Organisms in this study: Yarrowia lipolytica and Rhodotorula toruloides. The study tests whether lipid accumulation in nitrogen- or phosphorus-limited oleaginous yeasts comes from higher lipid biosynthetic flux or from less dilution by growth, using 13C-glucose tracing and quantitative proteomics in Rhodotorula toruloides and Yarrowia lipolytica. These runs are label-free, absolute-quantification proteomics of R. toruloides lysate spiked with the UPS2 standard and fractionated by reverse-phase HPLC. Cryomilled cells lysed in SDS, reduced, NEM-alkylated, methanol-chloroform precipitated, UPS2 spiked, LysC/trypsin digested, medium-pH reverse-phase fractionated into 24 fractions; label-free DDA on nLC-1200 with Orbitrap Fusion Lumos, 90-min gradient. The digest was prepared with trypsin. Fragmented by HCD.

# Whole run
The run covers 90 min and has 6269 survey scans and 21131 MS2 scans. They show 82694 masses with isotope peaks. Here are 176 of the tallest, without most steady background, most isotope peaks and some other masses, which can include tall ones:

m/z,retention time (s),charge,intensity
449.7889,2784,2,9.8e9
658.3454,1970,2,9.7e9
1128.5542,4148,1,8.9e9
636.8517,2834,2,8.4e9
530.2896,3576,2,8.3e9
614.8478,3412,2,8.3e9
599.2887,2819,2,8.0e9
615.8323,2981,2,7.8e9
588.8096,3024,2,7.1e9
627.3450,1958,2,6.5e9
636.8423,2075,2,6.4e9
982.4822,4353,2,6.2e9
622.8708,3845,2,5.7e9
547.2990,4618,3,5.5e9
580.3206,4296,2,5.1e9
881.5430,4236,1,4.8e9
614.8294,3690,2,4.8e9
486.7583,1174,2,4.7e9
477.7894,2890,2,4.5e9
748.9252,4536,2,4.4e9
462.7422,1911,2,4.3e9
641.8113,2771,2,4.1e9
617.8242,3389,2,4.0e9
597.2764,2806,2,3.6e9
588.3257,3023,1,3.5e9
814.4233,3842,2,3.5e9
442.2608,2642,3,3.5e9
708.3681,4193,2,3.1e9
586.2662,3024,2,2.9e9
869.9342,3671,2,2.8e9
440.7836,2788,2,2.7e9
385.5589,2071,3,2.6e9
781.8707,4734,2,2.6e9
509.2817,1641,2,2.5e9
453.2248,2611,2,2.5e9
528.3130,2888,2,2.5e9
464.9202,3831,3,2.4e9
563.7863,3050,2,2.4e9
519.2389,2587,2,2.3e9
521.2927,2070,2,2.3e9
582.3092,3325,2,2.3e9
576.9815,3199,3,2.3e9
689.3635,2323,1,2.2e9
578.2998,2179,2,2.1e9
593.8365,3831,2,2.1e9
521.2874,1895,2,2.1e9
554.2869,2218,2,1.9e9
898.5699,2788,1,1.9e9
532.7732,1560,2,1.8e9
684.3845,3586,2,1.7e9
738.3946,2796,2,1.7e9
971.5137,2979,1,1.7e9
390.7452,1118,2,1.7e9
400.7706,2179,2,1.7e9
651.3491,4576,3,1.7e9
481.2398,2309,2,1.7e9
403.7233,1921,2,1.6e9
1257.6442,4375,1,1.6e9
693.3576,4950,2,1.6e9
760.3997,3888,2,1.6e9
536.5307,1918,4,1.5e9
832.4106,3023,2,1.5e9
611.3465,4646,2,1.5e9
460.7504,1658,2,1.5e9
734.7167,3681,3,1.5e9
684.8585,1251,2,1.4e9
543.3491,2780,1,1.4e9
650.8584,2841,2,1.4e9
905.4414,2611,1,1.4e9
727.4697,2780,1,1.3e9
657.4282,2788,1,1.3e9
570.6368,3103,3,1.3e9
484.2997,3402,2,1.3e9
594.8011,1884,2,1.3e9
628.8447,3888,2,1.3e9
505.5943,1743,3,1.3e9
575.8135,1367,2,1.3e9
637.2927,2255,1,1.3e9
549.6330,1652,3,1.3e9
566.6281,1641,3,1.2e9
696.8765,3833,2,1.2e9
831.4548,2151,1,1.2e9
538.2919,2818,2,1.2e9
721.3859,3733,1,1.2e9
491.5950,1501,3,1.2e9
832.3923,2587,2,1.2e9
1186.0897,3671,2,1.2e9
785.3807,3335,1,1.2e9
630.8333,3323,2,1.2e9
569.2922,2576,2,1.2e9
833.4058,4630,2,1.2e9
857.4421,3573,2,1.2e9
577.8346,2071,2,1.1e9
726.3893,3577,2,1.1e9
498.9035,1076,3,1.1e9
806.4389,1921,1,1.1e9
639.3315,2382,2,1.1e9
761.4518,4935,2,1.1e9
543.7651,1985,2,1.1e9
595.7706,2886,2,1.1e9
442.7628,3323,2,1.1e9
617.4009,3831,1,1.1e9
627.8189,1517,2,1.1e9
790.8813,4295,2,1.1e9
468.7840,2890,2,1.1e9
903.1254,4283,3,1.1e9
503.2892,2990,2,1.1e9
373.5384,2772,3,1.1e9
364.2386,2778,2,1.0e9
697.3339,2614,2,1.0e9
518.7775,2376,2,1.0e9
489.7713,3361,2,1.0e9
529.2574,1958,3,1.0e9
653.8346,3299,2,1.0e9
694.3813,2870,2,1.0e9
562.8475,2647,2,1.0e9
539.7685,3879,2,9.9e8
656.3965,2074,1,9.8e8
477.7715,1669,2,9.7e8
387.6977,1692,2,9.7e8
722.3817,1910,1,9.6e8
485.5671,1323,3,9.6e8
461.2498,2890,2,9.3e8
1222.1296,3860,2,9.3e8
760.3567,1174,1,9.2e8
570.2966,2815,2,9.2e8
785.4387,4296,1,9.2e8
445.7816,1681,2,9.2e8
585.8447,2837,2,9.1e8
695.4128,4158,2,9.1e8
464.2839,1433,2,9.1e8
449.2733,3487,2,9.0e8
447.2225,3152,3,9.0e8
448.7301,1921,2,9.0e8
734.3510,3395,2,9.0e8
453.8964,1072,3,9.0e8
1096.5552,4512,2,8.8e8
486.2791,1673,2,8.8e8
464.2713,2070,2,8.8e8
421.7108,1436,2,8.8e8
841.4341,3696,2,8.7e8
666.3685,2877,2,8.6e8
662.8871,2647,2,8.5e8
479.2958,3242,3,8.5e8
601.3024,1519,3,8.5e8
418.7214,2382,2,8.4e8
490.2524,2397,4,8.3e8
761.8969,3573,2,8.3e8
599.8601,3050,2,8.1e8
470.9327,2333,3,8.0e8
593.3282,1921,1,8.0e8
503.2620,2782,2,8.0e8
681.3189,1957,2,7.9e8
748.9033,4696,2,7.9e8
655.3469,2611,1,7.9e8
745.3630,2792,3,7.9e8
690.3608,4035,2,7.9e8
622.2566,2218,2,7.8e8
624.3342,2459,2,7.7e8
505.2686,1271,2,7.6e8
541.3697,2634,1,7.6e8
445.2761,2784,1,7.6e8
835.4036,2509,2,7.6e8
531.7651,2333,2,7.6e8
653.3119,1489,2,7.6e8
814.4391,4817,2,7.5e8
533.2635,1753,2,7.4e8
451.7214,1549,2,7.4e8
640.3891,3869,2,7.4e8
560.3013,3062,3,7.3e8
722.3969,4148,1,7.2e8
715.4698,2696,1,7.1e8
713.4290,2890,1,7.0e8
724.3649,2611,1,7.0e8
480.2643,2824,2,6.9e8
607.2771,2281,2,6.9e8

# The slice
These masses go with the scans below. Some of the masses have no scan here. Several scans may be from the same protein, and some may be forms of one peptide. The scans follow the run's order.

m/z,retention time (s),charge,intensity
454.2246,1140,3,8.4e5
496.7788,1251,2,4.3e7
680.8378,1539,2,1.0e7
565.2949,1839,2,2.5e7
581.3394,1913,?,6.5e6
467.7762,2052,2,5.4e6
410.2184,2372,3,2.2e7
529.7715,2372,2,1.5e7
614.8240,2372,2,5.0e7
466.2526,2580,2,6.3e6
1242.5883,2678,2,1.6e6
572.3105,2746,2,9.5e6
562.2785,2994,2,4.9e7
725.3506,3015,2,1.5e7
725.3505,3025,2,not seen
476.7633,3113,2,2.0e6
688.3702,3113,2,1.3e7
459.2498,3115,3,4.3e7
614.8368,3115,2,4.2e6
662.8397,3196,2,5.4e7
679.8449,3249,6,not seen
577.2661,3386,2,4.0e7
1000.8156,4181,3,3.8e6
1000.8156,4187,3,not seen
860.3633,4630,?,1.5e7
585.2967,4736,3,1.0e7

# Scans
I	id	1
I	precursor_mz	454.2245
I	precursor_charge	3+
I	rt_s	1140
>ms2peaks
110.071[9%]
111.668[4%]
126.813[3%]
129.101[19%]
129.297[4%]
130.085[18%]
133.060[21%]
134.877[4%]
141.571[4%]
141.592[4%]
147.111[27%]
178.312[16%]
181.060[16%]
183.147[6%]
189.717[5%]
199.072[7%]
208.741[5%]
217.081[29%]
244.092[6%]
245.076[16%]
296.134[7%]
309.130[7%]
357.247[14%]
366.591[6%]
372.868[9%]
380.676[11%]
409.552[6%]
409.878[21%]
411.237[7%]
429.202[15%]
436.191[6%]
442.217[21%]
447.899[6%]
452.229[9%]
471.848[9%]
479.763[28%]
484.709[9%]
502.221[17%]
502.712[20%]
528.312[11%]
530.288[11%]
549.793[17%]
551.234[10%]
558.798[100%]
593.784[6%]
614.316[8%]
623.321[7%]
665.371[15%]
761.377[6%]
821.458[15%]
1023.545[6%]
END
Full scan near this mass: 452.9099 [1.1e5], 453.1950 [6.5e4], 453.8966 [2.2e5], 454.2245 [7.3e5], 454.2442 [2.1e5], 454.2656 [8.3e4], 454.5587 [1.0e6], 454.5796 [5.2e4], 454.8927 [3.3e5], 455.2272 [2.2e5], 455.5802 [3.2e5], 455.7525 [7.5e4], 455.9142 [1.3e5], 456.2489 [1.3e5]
Ranked matches: unknown

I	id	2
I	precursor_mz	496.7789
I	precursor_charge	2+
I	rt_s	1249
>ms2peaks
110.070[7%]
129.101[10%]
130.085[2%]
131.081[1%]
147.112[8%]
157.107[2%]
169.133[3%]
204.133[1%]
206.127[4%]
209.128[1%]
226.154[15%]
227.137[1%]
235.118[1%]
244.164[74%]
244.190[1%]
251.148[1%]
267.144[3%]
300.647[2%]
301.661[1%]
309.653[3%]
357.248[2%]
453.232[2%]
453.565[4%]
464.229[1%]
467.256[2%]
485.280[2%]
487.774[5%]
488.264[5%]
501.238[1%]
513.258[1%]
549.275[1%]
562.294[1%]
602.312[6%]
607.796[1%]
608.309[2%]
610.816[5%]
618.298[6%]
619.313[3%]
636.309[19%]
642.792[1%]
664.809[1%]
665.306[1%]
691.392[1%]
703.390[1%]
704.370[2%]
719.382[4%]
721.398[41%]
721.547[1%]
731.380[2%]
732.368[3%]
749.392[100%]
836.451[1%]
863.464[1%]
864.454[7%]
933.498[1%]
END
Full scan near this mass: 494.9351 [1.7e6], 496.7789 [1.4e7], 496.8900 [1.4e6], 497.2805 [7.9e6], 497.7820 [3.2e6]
Ranked matches:
#1 RQYTSLPK (confidence 0.70)
#2 RGTYASLPK (confidence 0.30)
More than one sequence is compatible with the scan.
Peak identities (best match): y1-H2O (129.101) | y1-NH3 (130.085) | y1 (147.112) | y2-H2O (226.154) | y2-NH3 (227.137) | y2 (244.164) | b5-H2O²⁺ (309.653) | y3 (357.248) | precursor-H2O²⁺ (487.774) | precursor-NH3²⁺ (488.264) | b4 (549.275) | a5 (608.309) | b5-H2O (618.298) | b5 (636.309) | a6 (721.398) | b6-H2O (731.380) | b6-NH3 (732.368) | b6 (749.392) | y7 (836.451)

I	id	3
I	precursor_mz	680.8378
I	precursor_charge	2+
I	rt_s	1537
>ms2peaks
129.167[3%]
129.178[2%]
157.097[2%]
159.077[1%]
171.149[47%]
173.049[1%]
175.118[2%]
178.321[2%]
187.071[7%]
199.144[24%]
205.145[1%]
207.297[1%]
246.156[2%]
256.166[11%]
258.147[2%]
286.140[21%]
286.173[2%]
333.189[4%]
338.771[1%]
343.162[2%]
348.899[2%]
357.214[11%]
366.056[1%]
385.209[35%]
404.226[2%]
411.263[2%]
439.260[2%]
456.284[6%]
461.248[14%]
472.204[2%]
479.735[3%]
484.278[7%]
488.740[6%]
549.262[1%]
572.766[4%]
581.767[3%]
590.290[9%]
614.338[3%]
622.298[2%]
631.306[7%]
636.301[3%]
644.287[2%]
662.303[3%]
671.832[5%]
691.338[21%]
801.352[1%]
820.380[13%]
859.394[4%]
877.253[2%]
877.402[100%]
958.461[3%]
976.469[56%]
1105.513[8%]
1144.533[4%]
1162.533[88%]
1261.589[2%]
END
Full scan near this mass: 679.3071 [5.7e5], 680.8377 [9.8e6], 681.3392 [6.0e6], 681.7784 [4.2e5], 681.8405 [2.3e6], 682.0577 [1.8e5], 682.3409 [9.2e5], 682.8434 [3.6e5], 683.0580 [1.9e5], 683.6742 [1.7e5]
Ranked matches:
#1 VVGEVGETEGASAR (confidence 0.99)
Peak identities: internal VG (157.097) | internal AS (159.077) | a2 (171.149) | y1 (175.118) | internal GE (187.071) | b2 (199.144) | y2 (246.156) | b3 (256.166) | internal VGE (286.140) | y3 (333.189) | internal GEVG (343.162) | a4 (357.214) | b4 (385.209) | y4 (404.226) | a5 (456.284) | y5 (461.248) | y10-H2O²⁺ (479.735) | b5 (484.278) | y10²⁺ (488.740) | y12-H2O²⁺ (572.766) | y12²⁺ (581.767) | y6 (590.290) | y13-H2O²⁺ (622.298) | y13²⁺ (631.306) | precursor-H2O²⁺ (671.832) | y7 (691.338) | y8 (820.380) | y9-H2O (859.394) | y9 (877.402) | y10-H2O (958.461) | y10 (976.469) | y11 (1105.513) | y12-H2O (1144.533) | y12 (1162.533)

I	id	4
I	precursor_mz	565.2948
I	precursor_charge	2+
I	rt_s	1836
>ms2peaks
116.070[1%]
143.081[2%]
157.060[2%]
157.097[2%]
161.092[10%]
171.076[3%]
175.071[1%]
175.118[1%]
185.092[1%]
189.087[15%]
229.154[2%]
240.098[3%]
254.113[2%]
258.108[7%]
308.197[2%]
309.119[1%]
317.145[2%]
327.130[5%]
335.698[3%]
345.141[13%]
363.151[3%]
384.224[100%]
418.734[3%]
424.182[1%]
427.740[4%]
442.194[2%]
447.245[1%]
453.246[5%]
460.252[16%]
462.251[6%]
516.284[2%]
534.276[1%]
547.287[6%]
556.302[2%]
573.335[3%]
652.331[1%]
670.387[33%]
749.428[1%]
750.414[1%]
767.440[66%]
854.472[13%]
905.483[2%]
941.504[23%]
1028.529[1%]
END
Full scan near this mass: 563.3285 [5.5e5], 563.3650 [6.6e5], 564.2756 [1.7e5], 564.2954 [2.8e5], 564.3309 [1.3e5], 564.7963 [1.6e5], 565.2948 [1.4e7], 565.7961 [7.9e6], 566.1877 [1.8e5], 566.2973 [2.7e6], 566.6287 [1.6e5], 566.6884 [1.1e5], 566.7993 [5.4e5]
Ranked matches:
#1 TSSSPPLPTSR (confidence 0.99)
Peak identities: internal SS-H2O (157.060) | internal SP-CO (157.097) | a2 (161.092) | b2-H2O (171.076) | internal SS (175.071) | y1 (175.118) | internal SP (185.092) | b2 (189.087) | b3-H2O (258.108) | internal PPL (308.197) | y6²⁺ (335.698) | b4-H2O (345.141) | b4 (363.151) | y7²⁺ (384.224) | y8-H2O²⁺ (418.734) | y8²⁺ (427.740) | b5-H2O (442.194) | y4 (460.252) | y9-H2O²⁺ (462.251) | y5 (573.335) | b7-H2O (652.331) | y6 (670.387) | y7-H2O (749.428) | y7-NH3 (750.414) | y7 (767.440) | y8 (854.472) | y9 (941.504) | y10 (1028.529)

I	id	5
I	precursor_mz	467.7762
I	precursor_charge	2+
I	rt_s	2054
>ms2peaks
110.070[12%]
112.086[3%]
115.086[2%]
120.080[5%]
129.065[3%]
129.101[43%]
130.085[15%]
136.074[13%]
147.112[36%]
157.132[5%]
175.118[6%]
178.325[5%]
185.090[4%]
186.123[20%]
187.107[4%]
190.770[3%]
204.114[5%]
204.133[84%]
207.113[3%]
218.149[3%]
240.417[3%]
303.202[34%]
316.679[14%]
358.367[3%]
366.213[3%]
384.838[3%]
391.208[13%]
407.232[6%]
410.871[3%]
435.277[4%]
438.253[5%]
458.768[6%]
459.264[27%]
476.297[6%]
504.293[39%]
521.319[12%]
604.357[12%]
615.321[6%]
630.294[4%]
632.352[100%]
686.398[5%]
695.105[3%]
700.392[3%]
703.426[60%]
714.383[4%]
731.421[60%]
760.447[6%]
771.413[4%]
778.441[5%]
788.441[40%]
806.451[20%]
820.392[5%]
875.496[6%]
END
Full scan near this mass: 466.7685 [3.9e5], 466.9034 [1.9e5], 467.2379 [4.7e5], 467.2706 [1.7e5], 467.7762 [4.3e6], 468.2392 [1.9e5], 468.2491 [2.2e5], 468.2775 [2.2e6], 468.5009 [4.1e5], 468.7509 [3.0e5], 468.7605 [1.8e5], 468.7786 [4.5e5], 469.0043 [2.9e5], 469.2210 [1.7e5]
Ranked matches:
#1 RSFLQVGK (confidence 0.90)
Peak identities: imm R-NH3 (112.086) | imm F (120.080) | y1-H2O (129.101) | y1-NH3 (130.085) | y1 (147.112) | y2-H2O (186.123) | y2-NH3 (187.107) | y2 (204.133) | y3 (303.202) | b5²⁺ (316.679) | b6²⁺ (366.213) | b3 (391.208) | precursor-H2O²⁺ (458.768) | precursor-NH3²⁺ (459.264) | a4 (476.297) | b4 (504.293) | a5 (604.357) | b5-NH3 (615.321) | b5 (632.352) | a6 (703.426) | b6-NH3 (714.383) | b6 (731.421) | a7 (760.447) | b7-NH3 (771.413) | y7 (778.441) | b7 (788.441)

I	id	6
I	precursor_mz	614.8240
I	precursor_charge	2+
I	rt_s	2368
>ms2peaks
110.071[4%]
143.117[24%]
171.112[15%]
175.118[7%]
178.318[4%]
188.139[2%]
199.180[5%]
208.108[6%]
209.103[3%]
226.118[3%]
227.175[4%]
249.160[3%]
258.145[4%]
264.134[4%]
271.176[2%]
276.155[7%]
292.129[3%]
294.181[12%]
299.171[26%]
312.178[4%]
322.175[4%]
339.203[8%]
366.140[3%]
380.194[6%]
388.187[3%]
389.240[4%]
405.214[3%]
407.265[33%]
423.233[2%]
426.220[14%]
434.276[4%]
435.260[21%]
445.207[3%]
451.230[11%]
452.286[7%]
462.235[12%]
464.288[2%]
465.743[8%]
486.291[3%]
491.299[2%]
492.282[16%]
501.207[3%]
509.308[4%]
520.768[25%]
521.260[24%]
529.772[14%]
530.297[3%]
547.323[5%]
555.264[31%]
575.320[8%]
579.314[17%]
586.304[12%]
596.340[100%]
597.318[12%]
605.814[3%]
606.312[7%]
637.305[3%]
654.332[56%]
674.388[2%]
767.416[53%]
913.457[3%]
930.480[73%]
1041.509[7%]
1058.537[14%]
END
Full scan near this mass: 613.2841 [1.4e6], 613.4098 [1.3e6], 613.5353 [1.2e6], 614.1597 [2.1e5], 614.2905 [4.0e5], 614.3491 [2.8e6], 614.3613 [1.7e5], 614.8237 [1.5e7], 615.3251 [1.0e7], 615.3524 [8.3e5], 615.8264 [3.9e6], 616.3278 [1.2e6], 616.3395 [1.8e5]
Ranked matches:
#1 GLQYLVENHR (confidence 0.99)
Peak identities: imm H (110.071) | a2 (143.117) | b2 (171.112) | y1 (175.118) | internal QY-CO (264.134) | a3 (271.176) | internal QY (292.129) | b3 (299.171) | y2 (312.178) | internal LQY (405.214) | y3 (426.220) | b4-NH3 (445.207) | b4 (462.235) | y7²⁺ (465.743) | y8-H2O²⁺ (520.768) | y8-NH3²⁺ (521.260) | y8²⁺ (529.772) | a5 (547.323) | y4 (555.264) | b5 (575.320) | precursor-H2O²⁺ (605.814) | precursor-NH3²⁺ (606.312) | y5-NH3 (637.305) | y5 (654.332) | b6 (674.388) | y6 (767.416) | y7-NH3 (913.457) | y7 (930.480) | y8-NH3 (1041.509) | y8 (1058.537)

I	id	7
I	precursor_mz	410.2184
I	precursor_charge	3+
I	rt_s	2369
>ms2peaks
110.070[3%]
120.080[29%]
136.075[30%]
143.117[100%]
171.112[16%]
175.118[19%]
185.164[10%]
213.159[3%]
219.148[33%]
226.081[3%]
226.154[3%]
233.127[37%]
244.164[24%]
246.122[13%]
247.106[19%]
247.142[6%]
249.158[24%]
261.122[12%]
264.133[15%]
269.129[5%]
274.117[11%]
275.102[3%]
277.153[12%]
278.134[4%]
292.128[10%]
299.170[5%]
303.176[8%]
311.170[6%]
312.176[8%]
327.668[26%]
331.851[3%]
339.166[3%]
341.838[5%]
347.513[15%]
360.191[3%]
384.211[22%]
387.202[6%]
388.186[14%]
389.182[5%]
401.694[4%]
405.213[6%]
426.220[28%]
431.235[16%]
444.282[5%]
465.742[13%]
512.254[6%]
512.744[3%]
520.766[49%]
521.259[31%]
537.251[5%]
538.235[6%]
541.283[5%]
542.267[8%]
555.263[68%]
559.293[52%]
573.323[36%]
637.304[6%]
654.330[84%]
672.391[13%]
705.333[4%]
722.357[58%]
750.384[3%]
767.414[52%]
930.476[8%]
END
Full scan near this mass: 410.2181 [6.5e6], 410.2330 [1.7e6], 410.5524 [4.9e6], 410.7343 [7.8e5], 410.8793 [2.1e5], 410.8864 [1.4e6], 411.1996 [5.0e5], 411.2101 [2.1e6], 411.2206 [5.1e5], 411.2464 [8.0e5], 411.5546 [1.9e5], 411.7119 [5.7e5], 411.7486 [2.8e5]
The same neutral mass as scan 6, at another charge and at about the same time. Recurring here: scan 6's y1, y2, y3, y4, y5, y6, y7 and y7²⁺.
Ranked matches:
#1 GLQYLVENHR (confidence 0.99)
Peak identities: imm H (110.070) | imm Y (136.075) | a2 (143.117) | b2 (171.112) | y1 (175.118) | internal LV-CO (185.164) | internal LV (213.159) | internal YL-CO (249.158) | internal QY-CO (264.133) | y4-H2O²⁺ (269.129) | internal YL (277.153) | y4²⁺ (278.134) | internal QY (292.128) | b3 (299.170) | y2 (312.176) | y5²⁺ (327.668) | y6²⁺ (384.211) | internal LQY (405.213) | y3 (426.220) | y7²⁺ (465.742) | y8-H2O²⁺ (520.766) | y8-NH3²⁺ (521.259) | y4-H2O (537.251) | y4-NH3 (538.235) | y4 (555.263) | y5-NH3 (637.304) | y5 (654.330) | y6-NH3 (750.384) | y6 (767.414) | y7 (930.476)

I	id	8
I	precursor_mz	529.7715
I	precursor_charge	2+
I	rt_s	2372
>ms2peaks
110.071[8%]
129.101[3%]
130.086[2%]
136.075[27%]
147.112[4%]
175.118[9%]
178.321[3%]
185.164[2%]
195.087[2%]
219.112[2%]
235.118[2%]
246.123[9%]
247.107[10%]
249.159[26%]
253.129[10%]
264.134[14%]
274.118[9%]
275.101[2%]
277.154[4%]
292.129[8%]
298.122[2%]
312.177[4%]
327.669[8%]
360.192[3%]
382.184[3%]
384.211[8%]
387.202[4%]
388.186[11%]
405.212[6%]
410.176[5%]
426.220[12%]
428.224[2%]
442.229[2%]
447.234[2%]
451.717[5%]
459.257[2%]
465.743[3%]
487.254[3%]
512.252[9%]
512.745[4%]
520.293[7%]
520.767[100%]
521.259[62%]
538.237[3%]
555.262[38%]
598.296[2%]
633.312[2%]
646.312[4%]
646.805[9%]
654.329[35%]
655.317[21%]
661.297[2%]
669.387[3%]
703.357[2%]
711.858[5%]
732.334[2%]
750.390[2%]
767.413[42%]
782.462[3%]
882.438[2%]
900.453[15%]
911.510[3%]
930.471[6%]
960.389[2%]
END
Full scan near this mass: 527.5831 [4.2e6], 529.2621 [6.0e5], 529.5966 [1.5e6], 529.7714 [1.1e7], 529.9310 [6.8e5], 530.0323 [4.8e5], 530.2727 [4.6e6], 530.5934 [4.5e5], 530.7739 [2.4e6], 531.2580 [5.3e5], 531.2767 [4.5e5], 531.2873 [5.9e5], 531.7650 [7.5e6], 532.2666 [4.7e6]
Compared with scan 7, this peptide measures about 170.10 Da lighter. The two peak together, so the shorter may have broken off the longer in the ion source. Recurring here: that scan's y3, y4, y5, y5²⁺, y6, y6²⁺, y7 and y7²⁺.
Ranked matches:
#1 QYLVENHR (confidence 0.99)
Peak identities: imm H (110.071) | imm Y (136.075) | y1 (175.118) | internal YL-CO (249.159) | a2 (264.134) | b2-H2O (274.118) | b2-NH3 (275.101) | internal YL (277.154) | b2 (292.129) | y2 (312.177) | y5²⁺ (327.669) | y6²⁺ (384.211) | b3-H2O (387.202) | b3-NH3 (388.186) | b3 (405.212) | y3 (426.220) | y7²⁺ (465.743) | b4-NH3 (487.254) | precursor-H2O²⁺ (520.767) | precursor-NH3²⁺ (521.259) | y4-NH3 (538.237) | y4 (555.262) | y5 (654.329) | y6-NH3 (750.390) | y6 (767.413) | y7 (930.471)

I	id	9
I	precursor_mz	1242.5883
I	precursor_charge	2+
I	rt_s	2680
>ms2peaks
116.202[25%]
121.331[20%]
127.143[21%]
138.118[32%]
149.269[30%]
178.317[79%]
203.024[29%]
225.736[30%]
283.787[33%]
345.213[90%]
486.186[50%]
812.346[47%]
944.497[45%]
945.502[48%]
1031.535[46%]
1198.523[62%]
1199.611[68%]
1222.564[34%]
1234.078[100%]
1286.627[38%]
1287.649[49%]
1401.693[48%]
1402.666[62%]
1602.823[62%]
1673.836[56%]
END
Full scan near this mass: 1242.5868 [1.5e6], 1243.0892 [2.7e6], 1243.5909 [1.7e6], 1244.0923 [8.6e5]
Ranked matches:
#1 PADDSPSAAASLDSPASPSTAAATPTK (confidence 0.90)
Peak identities: y3 (345.213) | b5 (486.186) | b9 (812.346) | y10 (944.497) | y10 13C (945.502) | y11 (1031.535) | b13 (1198.523) | y13 (1199.611) | precursor-NH3²⁺ (1234.078) | y15 (1401.693)

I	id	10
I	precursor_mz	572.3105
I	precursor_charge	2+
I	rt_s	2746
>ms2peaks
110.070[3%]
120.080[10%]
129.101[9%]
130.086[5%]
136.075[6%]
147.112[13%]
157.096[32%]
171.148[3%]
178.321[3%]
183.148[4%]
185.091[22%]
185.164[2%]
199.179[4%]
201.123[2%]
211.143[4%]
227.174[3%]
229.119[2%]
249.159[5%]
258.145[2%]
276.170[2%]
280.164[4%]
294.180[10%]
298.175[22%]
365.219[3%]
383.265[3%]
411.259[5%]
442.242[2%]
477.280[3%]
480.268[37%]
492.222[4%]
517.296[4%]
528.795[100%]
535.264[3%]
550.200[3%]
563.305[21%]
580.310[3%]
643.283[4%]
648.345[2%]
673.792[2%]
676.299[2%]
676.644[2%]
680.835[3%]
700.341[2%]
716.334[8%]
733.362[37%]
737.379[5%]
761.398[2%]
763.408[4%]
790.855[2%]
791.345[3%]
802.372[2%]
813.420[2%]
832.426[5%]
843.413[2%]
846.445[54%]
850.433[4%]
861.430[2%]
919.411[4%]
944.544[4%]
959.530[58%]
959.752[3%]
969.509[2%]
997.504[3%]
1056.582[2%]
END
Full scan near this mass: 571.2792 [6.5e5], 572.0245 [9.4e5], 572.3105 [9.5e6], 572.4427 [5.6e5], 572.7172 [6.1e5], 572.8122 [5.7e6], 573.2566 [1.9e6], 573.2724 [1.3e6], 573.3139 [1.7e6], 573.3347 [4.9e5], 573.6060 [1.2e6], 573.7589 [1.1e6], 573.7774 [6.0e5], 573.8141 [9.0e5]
Ranked matches:
#1 SPLIH[Oxidation]NTAFK (confidence 0.90)
Peak identities: imm H (110.070) | imm F (120.080) | y1-H2O (129.101) | y1-NH3 (130.086) | y1 (147.112) | a2 (157.096) | internal PL-CO (183.148) | b2 (185.091) | internal LI-CO (199.179) | internal PL (211.143) | internal LI (227.174) | y2-H2O (276.170) | b3-H2O (280.164) | y2 (294.180) | b3 (298.175) | y3 (365.219) | a4 (383.265) | b4 (411.259) | internal PLIH[Oxidation] (477.280) | y8²⁺ (480.268) | y9²⁺ (528.795) | precursor-H2O²⁺ (563.305) | y5 (580.310) | y6-NH3 (716.334) | y6 (733.362) | b7-H2O (761.398) | b8-H2O (832.426) | y7 (846.445) | b8 (850.433) | y8 (959.530) | a9 (969.509) | b9 (997.504) | y9 (1056.582)

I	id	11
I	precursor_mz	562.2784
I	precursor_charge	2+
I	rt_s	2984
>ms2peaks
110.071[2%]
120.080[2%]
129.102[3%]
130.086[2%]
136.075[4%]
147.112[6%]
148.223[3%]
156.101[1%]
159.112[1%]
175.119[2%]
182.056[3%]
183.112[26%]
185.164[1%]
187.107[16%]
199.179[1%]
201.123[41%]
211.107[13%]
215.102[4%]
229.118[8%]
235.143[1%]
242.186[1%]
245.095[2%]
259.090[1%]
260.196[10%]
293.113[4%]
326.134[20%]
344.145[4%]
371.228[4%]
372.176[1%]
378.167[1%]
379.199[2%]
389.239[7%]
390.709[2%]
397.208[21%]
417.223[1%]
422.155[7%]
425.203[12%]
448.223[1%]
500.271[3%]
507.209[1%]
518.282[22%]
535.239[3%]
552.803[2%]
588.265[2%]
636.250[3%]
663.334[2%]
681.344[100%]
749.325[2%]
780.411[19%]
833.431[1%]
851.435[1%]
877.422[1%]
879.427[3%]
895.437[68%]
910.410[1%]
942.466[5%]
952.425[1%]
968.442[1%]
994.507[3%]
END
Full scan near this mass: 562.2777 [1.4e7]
Ranked matches:
#1 EVDVYEELK (confidence 0.99)
Peak identities: y1-H2O (129.102) | y1-NH3 (130.086) | imm Y (136.075) | y1 (147.112) | internal VD-CO (187.107) | a2 (201.123) | b2-H2O (211.107) | internal VD (215.102) | b2 (229.118) | y2-H2O (242.186) | internal EE (259.090) | y2 (260.196) | internal YE (293.113) | b3-H2O (326.134) | b3 (344.145) | y3-H2O (371.228) | internal EEL (372.176) | internal DVY (378.167) | y3 (389.239) | y6²⁺ (390.709) | internal YEE (422.155) | b4-H2O (425.203) | y7²⁺ (448.223) | y4-H2O (500.271) | internal DVYE (507.209) | y4 (518.282) | internal YEEL (535.239) | b5-H2O (588.265) | y5-H2O (663.334) | y5 (681.344) | y6 (780.411) | y7-H2O (877.422) | y7 (895.437) | y8 (994.507)

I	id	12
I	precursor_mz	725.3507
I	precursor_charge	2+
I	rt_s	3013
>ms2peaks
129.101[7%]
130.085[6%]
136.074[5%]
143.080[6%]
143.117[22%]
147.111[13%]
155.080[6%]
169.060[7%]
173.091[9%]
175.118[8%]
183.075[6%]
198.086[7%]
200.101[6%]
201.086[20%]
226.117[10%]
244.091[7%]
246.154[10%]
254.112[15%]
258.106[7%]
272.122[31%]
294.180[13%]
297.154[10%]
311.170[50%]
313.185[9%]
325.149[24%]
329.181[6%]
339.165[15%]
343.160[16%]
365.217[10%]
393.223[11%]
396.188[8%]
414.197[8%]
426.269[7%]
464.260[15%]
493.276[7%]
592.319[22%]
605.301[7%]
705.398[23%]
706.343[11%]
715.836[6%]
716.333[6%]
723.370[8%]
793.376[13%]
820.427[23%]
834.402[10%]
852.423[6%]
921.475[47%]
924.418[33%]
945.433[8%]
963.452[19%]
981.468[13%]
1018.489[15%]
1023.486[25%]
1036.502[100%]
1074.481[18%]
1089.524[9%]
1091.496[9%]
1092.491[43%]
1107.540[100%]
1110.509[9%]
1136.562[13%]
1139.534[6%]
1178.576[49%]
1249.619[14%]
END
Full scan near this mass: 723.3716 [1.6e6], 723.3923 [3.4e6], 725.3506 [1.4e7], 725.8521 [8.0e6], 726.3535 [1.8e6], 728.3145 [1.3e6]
Ranked matches:
#1 EAAAADTDIQAFAR (confidence 0.99)
Peak identities: internal AA (143.080) | a2 (173.091) | y1 (175.118) | b2-H2O (183.075) | internal QA (200.101) | b2 (201.086) | y2 (246.154) | b3-H2O (254.112) | internal AAD (258.106) | b3 (272.122) | internal IQA (313.185) | b4-H2O (325.149) | b4 (343.160) | y3 (393.223) | b5-H2O (396.188) | b5 (414.197) | y4 (464.260) | y5 (592.319) | y6 (705.398) | y7 (820.427) | y8 (921.475) | y9-H2O (1018.489) | y9 (1036.502) | y10-H2O (1089.524) | y10 (1107.540) | y11 (1178.576) | y12 (1249.619)

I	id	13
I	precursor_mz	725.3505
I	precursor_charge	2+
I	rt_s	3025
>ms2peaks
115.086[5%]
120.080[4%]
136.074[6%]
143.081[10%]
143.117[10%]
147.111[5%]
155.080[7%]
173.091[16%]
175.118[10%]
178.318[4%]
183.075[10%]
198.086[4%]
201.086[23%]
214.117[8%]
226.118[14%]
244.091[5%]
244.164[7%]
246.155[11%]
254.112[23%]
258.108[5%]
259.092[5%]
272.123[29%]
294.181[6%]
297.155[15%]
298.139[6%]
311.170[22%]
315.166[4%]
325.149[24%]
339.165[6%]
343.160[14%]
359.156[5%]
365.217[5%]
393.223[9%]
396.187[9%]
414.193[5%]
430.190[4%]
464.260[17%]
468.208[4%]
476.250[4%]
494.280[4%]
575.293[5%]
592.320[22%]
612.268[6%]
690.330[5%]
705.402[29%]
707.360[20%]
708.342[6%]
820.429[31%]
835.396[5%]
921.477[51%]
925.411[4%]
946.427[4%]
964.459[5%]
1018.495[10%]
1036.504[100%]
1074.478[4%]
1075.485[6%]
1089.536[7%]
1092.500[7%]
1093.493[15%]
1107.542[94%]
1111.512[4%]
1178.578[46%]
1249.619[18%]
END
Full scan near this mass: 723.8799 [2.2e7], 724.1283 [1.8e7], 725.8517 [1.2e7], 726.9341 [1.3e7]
The same precursor as scan 12 and at about the same time. Shared peaks include that scan's y5, y6, y7, y8, y9, y10, y11 and y12.
Ranked matches:
#1 EAAAADTDIQAFAR (confidence 0.99)
Peak identities: internal AA-CO (115.086) | imm F (120.080) | internal AA (143.081) | a2 (173.091) | y1 (175.118) | b2-H2O (183.075) | b2 (201.086) | internal AAA (214.117) | y2 (246.155) | b3-H2O (254.112) | internal AAD (258.108) | b3 (272.123) | a4 (315.166) | b4-H2O (325.149) | b4 (343.160) | internal AADT (359.156) | y3 (393.223) | b5-H2O (396.187) | b5 (414.193) | y4 (464.260) | y5-NH3 (575.293) | y5 (592.320) | y6 (705.402) | y7 (820.429) | y8 (921.477) | y9-H2O (1018.495) | y9 (1036.504) | y10-H2O (1089.536) | y10 (1107.542) | y11 (1178.578) | y12 (1249.619)

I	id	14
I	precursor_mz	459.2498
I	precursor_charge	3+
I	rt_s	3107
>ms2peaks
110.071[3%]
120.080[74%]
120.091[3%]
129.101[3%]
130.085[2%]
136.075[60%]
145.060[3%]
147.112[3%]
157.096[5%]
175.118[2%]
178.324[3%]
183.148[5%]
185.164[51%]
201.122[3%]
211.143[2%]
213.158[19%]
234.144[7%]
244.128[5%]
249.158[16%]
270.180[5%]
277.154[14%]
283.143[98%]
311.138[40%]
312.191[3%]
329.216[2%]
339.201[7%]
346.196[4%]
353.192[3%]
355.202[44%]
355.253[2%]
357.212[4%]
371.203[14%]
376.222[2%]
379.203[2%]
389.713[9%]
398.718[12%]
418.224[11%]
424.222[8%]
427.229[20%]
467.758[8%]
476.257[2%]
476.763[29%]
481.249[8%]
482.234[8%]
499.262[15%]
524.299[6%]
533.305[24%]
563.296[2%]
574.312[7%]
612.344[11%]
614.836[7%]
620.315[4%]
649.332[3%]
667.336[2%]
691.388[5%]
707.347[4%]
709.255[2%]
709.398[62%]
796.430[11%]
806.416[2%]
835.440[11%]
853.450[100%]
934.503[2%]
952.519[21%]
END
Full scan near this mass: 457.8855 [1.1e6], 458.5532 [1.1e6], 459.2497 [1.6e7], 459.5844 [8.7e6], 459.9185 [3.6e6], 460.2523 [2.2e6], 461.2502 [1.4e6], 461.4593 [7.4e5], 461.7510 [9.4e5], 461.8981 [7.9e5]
Ranked matches:
#1 FYLVGSPIQHSK (confidence 0.99)
Peak identities: imm H (110.071) | imm F (120.080) | y1-H2O (129.101) | y1-NH3 (130.085) | imm Y (136.075) | internal GS (145.060) | y1 (147.112) | internal VG (157.096) | internal PI-CO (183.148) | internal LV-CO (185.164) | internal PI (211.143) | internal LV (213.158) | y2 (234.144) | internal VGS (244.128) | internal YL-CO (249.158) | internal LVG (270.180) | internal YL (277.154) | a2 (283.143) | b2 (311.138) | internal PIQ (339.201) | y6-H2O²⁺ (346.196) | y3-H2O (353.192) | y6²⁺ (355.202) | internal LVGS (357.212) | y3 (371.203) | internal YLV (376.222) | y7-H2O²⁺ (389.713) | y7²⁺ (398.718) | y8-H2O²⁺ (418.224) | b3 (424.222) | y8²⁺ (427.229) | y9-H2O²⁺ (467.758) | internal PIQH (476.257) | y9²⁺ (476.763) | y4-H2O (481.249) | y4-NH3 (482.234) | y4 (499.262) | y10-H2O²⁺ (524.299) | y10²⁺ (533.305) | internal PIQHS (563.296) | y5 (612.344) | y11²⁺ (614.836) | b6-H2O (649.332) | y6-H2O (691.388) | y6 (709.398) | y7 (796.430) | y8-H2O (835.440) | y8 (853.450) | y9-H2O (934.503) | y9 (952.519)

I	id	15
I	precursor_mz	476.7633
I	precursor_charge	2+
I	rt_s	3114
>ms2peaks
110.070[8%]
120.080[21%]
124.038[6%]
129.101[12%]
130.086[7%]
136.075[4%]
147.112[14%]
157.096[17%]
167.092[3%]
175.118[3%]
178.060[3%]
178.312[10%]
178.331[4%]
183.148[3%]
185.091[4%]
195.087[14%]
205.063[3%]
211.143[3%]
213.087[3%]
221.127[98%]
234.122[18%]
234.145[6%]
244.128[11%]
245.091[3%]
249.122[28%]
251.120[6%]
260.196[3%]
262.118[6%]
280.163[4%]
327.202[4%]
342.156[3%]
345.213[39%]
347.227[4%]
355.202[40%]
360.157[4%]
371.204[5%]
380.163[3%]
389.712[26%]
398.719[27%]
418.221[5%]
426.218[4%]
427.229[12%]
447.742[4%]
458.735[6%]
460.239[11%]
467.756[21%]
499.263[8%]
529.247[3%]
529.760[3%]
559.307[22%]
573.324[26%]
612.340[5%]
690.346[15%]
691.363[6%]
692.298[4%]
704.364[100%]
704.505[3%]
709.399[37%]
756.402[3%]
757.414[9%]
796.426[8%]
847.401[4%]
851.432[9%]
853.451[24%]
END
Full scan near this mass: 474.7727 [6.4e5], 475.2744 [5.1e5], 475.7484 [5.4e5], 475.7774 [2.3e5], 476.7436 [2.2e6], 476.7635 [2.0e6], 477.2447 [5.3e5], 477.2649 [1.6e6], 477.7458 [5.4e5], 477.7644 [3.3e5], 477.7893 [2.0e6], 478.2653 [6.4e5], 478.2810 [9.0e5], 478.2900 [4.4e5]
Against scan 14, the neutral mass is about 423.22 Da lighter. The peaks in common include that scan's y4, y5, y6, y6²⁺, y7, y7²⁺, y8 and y8²⁺.
Ranked matches:
#1 VGSPIQHSK (confidence 0.99)
Peak identities: imm H (110.070) | a2 (129.101) | y1-NH3 (130.086) | y1 (147.112) | b2 (157.096) | y2 (234.145) | b3 (244.128) | y6²⁺ (355.202) | y3 (371.204) | y7-H2O²⁺ (389.712) | y7²⁺ (398.719) | y8-H2O²⁺ (418.221) | y8²⁺ (427.229) | precursor-H2O²⁺ (467.756) | y4 (499.263) | y5 (612.340) | y6 (709.399) | y7 (796.426) | y8 (853.451)

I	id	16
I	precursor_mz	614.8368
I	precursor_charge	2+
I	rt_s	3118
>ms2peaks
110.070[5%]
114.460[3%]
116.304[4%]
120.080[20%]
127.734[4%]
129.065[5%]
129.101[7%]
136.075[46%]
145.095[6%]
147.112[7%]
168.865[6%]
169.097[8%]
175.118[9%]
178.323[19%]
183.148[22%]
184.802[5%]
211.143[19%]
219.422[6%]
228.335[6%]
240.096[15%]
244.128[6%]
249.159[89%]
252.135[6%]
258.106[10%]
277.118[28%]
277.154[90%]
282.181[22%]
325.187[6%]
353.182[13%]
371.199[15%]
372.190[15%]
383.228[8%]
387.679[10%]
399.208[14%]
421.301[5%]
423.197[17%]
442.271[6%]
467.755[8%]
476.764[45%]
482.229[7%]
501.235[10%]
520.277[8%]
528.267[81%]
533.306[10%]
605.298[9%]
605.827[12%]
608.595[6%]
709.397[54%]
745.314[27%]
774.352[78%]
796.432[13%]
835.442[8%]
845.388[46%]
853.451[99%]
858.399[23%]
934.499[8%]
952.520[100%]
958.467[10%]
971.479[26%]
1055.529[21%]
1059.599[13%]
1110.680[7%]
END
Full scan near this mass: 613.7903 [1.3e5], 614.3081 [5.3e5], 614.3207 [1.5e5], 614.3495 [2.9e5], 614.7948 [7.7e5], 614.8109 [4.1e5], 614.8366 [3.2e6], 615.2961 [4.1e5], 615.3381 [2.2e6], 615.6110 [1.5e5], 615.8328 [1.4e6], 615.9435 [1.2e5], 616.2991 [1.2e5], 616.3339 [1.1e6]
Against scan 14, the neutral mass is about 147.07 Da lighter. The two peak together, so the shorter may have broken off the longer in the ion source. Recurring here: scan 14's y1, y3, y6, y7, y8, y9, y9²⁺ and y10²⁺. Moved by the same mass: that scan's b3 to 277.154 (b2 here).
Ranked matches:
#1 YLVGSPIQHSK (confidence 0.99)
Peak identities: imm H (110.070) | y1-H2O (129.101) | imm Y (136.075) | y1 (147.112) | internal PI-CO (183.148) | internal PI (211.143) | internal VGS (244.128) | a2 (249.159) | b2 (277.154) | y3 (371.199) | y9-H2O²⁺ (467.755) | y9²⁺ (476.764) | y4-NH3 (482.229) | b5 (520.277) | y10²⁺ (533.306) | precursor-H2O²⁺ (605.827) | y6 (709.397) | y7 (796.432) | y8-H2O (835.442) | y8 (853.451) | y9-H2O (934.499) | y9 (952.520)

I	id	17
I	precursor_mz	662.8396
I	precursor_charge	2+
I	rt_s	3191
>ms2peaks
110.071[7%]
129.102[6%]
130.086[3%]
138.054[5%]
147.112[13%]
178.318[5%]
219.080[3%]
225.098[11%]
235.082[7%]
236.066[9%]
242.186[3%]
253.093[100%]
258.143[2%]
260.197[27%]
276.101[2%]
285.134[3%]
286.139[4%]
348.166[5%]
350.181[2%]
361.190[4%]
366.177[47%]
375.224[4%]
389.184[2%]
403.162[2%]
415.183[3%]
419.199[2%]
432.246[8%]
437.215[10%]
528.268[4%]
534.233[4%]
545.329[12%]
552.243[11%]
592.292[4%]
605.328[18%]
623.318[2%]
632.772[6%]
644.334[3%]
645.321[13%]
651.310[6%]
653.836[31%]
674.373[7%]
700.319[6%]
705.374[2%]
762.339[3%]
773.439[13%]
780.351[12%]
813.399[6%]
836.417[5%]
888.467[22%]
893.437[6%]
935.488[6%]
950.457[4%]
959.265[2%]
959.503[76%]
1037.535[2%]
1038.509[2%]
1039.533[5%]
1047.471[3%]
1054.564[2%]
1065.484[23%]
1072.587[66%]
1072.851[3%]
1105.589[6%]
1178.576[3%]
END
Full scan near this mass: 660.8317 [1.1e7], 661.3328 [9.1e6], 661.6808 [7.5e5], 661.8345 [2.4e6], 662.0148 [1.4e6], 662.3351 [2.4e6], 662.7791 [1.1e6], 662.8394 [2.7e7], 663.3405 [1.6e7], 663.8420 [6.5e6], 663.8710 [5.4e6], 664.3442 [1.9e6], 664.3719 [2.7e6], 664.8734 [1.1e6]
Ranked matches:
#1 DHLADVELGDIK (confidence 0.99)
Peak identities: imm H (110.071) | y1-H2O (129.102) | y1-NH3 (130.086) | y1 (147.112) | a2 (225.098) | b2-H2O (235.082) | y2-H2O (242.186) | b2 (253.093) | y2 (260.197) | internal ADV (286.139) | b3-H2O (348.166) | b3 (366.177) | y3 (375.224) | internal ADVE (415.183) | b4-H2O (419.199) | y4 (432.246) | b4 (437.215) | b5-H2O (534.233) | y5 (545.329) | b5 (552.243) | y11²⁺ (605.328) | a6 (623.318) | b6 (651.310) | precursor-H2O²⁺ (653.836) | y6 (674.373) | b7-H2O (762.339) | y7 (773.439) | b7 (780.351) | y8 (888.467) | b8 (893.437) | b9 (950.457) | y9 (959.503) | b10-H2O (1047.471) | b10 (1065.484) | y10 (1072.587) | b11 (1178.576)

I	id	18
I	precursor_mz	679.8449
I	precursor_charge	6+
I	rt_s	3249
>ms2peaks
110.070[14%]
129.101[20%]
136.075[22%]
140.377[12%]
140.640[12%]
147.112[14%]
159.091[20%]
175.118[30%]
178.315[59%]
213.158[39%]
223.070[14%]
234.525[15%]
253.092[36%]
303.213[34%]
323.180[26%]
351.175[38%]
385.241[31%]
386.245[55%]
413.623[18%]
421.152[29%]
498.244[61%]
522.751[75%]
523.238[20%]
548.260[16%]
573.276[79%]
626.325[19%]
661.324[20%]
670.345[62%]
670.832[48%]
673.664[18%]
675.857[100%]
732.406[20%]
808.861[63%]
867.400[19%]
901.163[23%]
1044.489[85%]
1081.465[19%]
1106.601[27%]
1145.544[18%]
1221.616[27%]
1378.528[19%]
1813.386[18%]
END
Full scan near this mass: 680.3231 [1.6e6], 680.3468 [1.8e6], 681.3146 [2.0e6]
Ranked matches: unassigned

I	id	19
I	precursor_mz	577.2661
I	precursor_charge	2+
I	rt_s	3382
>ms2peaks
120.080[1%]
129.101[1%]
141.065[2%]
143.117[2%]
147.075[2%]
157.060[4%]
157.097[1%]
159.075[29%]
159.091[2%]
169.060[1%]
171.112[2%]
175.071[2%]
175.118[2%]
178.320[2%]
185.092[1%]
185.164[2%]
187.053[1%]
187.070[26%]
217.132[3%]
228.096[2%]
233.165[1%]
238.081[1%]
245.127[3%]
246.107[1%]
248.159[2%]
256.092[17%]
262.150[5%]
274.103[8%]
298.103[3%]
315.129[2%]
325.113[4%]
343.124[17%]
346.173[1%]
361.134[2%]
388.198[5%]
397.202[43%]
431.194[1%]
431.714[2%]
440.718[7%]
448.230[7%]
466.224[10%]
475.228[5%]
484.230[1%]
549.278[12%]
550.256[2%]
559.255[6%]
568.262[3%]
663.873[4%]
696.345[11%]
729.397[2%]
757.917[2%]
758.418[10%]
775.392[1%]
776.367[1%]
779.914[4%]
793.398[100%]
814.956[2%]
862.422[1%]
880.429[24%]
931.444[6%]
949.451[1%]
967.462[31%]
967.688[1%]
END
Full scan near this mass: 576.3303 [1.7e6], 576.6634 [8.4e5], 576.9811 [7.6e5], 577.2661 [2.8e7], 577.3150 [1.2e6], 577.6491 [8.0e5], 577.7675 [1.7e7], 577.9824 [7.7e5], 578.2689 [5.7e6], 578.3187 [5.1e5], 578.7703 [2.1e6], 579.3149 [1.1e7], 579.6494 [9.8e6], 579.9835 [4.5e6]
Ranked matches:
#1 DASSPFTWSR (confidence 0.99)
Peak identities: imm F (120.080) | internal SS-CO (147.075) | internal SS-H2O (157.060) | internal SP-CO (157.097) | a2 (159.075) | imm W (159.091) | b2-H2O (169.060) | internal SS (175.071) | y1 (175.118) | internal SP (185.092) | b2 (187.070) | y2-NH3 (245.127) | a3 (246.107) | b3-H2O (256.092) | y2 (262.150) | b3 (274.103) | b4-H2O (343.124) | internal PFT (346.173) | b4 (361.134) | y6-H2O²⁺ (388.198) | y6²⁺ (397.202) | y7-H2O²⁺ (431.714) | y7²⁺ (440.718) | y3 (448.230) | y8-H2O²⁺ (475.228) | y8²⁺ (484.230) | y4 (549.278) | precursor-H2O²⁺ (568.262) | y5 (696.345) | y6-H2O (775.392) | y6-NH3 (776.367) | y6 (793.398) | y7-H2O (862.422) | y7 (880.429) | y8-H2O (949.451) | y8 (967.462)

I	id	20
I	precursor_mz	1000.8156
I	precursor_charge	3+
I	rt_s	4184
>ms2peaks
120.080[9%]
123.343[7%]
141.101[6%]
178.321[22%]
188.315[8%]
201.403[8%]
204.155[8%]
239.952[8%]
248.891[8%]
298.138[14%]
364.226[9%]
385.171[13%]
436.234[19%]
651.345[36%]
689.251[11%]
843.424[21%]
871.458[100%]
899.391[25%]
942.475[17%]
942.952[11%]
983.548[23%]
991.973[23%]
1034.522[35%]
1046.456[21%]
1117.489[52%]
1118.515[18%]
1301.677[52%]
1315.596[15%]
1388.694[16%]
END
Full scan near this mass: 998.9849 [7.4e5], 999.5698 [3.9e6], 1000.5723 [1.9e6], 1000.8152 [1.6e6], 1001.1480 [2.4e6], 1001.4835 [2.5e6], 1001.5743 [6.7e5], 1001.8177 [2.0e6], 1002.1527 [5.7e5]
Ranked matches:
#1 YHDADSPIFAPTPAESPGLYPSSSQLPR (confidence 0.90)
Peak identities: imm F (120.080) | internal PAE (298.138) | internal PAES (385.171) | y8²⁺ (436.234) | y12²⁺ (651.345) | b6 (689.251) | y16²⁺ (843.424) | y8 (871.458) | b8 (899.391) | y18²⁺ (942.475) | y9 (1034.522) | b9 (1046.456) | b10 (1117.489) | y12 (1301.677) | b12 (1315.596) | y13 (1388.694)

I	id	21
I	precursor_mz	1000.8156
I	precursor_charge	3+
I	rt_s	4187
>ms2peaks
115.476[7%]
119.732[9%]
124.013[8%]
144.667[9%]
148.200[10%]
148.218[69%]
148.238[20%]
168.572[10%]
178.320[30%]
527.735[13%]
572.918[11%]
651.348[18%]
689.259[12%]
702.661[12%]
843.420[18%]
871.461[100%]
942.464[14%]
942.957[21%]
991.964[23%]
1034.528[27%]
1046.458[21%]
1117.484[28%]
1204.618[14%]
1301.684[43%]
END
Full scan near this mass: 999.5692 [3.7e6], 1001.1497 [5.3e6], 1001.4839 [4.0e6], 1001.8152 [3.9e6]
Same precursor as scan 20 and at about the same time. The peaks in common include that scan's b9, b10, y8, y9, y12, y12²⁺, y16²⁺ and y18²⁺.
Ranked matches:
#1 YHDADSPIFAPTPAESPGLYPSSSQLPR (confidence 0.90)
Peak identities: y12²⁺ (651.348) | b6 (689.259) | y16²⁺ (843.420) | y8 (871.461) | y18²⁺ (942.464) | y18²⁺ 13C (942.957) | y9 (1034.528) | b9 (1046.458) | b10 (1117.484) | y11 (1204.618) | y12 (1301.684)

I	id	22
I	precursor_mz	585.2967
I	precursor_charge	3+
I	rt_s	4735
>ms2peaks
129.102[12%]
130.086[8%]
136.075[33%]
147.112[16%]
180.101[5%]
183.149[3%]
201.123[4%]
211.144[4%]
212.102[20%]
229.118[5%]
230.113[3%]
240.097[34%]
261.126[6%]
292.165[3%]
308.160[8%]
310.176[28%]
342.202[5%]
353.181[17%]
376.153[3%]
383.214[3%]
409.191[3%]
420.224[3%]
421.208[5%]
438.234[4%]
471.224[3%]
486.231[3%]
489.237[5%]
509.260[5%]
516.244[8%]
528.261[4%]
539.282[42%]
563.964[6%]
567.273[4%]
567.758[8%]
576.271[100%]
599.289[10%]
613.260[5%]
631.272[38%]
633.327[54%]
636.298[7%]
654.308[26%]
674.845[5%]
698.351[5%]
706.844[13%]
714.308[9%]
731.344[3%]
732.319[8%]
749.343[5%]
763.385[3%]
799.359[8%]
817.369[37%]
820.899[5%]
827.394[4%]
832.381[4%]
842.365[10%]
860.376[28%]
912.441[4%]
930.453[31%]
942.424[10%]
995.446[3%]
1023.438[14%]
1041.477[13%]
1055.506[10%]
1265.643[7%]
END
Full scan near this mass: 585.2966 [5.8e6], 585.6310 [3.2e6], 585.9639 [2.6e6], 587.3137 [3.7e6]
Ranked matches:
#1 LDIM[Oxidation]PLLDEVSEHAR (confidence 0.99)
Peak identities: a2 (201.123) | b2 (229.118) | b3 (342.202) | y3 (383.214) | b4-H2O (471.224) | b4 (489.237) | y13³⁺ (509.260) | y9²⁺ (528.261) | precursor-CH4SO³⁺ (563.964) | y5 (599.289) | y11²⁺ (633.327) | y12-CH4SO²⁺ (674.845) | y6 (698.351) | y12²⁺ (706.844) | y13²⁺ (763.385) | y14²⁺ (820.899) | y7 (827.394) | y8 (942.424) | y9 (1055.506) | y11 (1265.643)

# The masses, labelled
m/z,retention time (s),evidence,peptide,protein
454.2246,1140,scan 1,unlabelled,-
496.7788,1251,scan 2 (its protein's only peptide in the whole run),RQYTSLPK (uncertain),"BY PROTMAP: gi|342320789|gb|EGU12728.1| Proteophosphoglycan 5 [Rhodotorula glutinis ATCC 204091] (A0A0K3CP06), if the peptide is right (rests on one peptide)"
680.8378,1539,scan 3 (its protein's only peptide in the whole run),VVGEVGETEGASAR,Sorting nexin MVP1 (A0A0K3CR68) (rests on one peptide)
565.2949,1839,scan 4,TSSSPPLPTSR,Proteophosphoglycan ppg4 (A0A0K3CEM5)
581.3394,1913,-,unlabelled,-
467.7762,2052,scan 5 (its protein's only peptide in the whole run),RSFLQVGK,RHTO0S06e08042g1_1 (A0A061B2R3) (rests on one peptide)
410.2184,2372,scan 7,GLQYLVENHR,Proteophosphoglycan ppg4 (A0A0K3CEM5)
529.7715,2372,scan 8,QYLVENHR,Proteophosphoglycan ppg4 (A0A0K3CEM5)
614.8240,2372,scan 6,GLQYLVENHR,Proteophosphoglycan ppg4 (A0A0K3CEM5)
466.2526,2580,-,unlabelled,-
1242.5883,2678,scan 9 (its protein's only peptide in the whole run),PADDSPSAAASLDSPASPSTAAATPTK,Putative cytoplasm protein (A0A0K3CE33) (rests on one peptide)
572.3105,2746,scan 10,SPLIH[Oxidation]NTAFK,Pentafunctional AROM polypeptide (A0A0K3CEP5)
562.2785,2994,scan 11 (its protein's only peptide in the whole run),EVDVYEELK,Uroporphyrinogen decarboxylase (A0A0K3CIC7) (rests on one peptide)
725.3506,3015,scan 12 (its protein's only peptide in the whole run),EAAAADTDIQAFAR,BY PROTMAP: gi|472585702|gb|EMS23253.1| mitogen-activated protein kinase kinase 1 [Rhodosporidium toruloides NP11] gi|647400611|emb|CDR46244.1| RHTO0S12e01992g1_1 [Rhodosporidium toruloides] (A0A0K3CP79) (rests on one peptide)
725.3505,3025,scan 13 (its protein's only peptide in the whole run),EAAAADTDIQAFAR,BY PROTMAP: gi|472585702|gb|EMS23253.1| mitogen-activated protein kinase kinase 1 [Rhodosporidium toruloides NP11] gi|647400611|emb|CDR46244.1| RHTO0S12e01992g1_1 [Rhodosporidium toruloides] (A0A0K3CP79) (rests on one peptide)
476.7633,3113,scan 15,VGSPIQHSK,Pentafunctional AROM polypeptide (A0A0K3CEP5)
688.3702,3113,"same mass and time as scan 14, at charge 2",FYLVGSPIQHSK,Pentafunctional AROM polypeptide (A0A0K3CEP5)
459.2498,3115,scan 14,FYLVGSPIQHSK,Pentafunctional AROM polypeptide (A0A0K3CEP5)
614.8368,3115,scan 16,YLVGSPIQHSK,Pentafunctional AROM polypeptide (A0A0K3CEP5)
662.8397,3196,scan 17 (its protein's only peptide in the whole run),DHLADVELGDIK,BY PROTMAP: gi|647396290|emb|CDR38323.1| RHTO0S03e08240g1_1 [Rhodosporidium toruloides] (A0A0K3CBZ3) (rests on one peptide)
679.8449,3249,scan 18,unlabelled,-
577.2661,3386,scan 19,DASSPFTWSR,Proteophosphoglycan ppg4 (A0A0K3CEM5)
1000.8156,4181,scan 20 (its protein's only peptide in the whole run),YHDADSPIFAPTPAESPGLYPSSSQLPR,Uncharacterized protein (A0A2T0AIY8) (rests on one peptide)
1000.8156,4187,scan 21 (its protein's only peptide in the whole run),YHDADSPIFAPTPAESPGLYPSSSQLPR,Uncharacterized protein (A0A2T0AIY8) (rests on one peptide)
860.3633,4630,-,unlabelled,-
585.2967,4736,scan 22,LDIM[Oxidation]PLLDEVSEHAR,Pentafunctional AROM polypeptide (A0A0K3CEP5)

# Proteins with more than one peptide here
- Scans 4, 6, 7, 8 and 19: 4 peptides of Proteophosphoglycan ppg4 (FGENESH: predicted gene_5.406, A0A0K3CEM5). These scans cover residues 12-22, 45-54 and 702-711 of its 730 residues.
- Scans 10, 14, 15, 16 and 22: 5 peptides of Pentafunctional AROM polypeptide (FGENESH: predicted gene_5.443, A0A0K3CEP5). These scans cover residues 1347-1368 and 1408-1422 of its 1635 residues.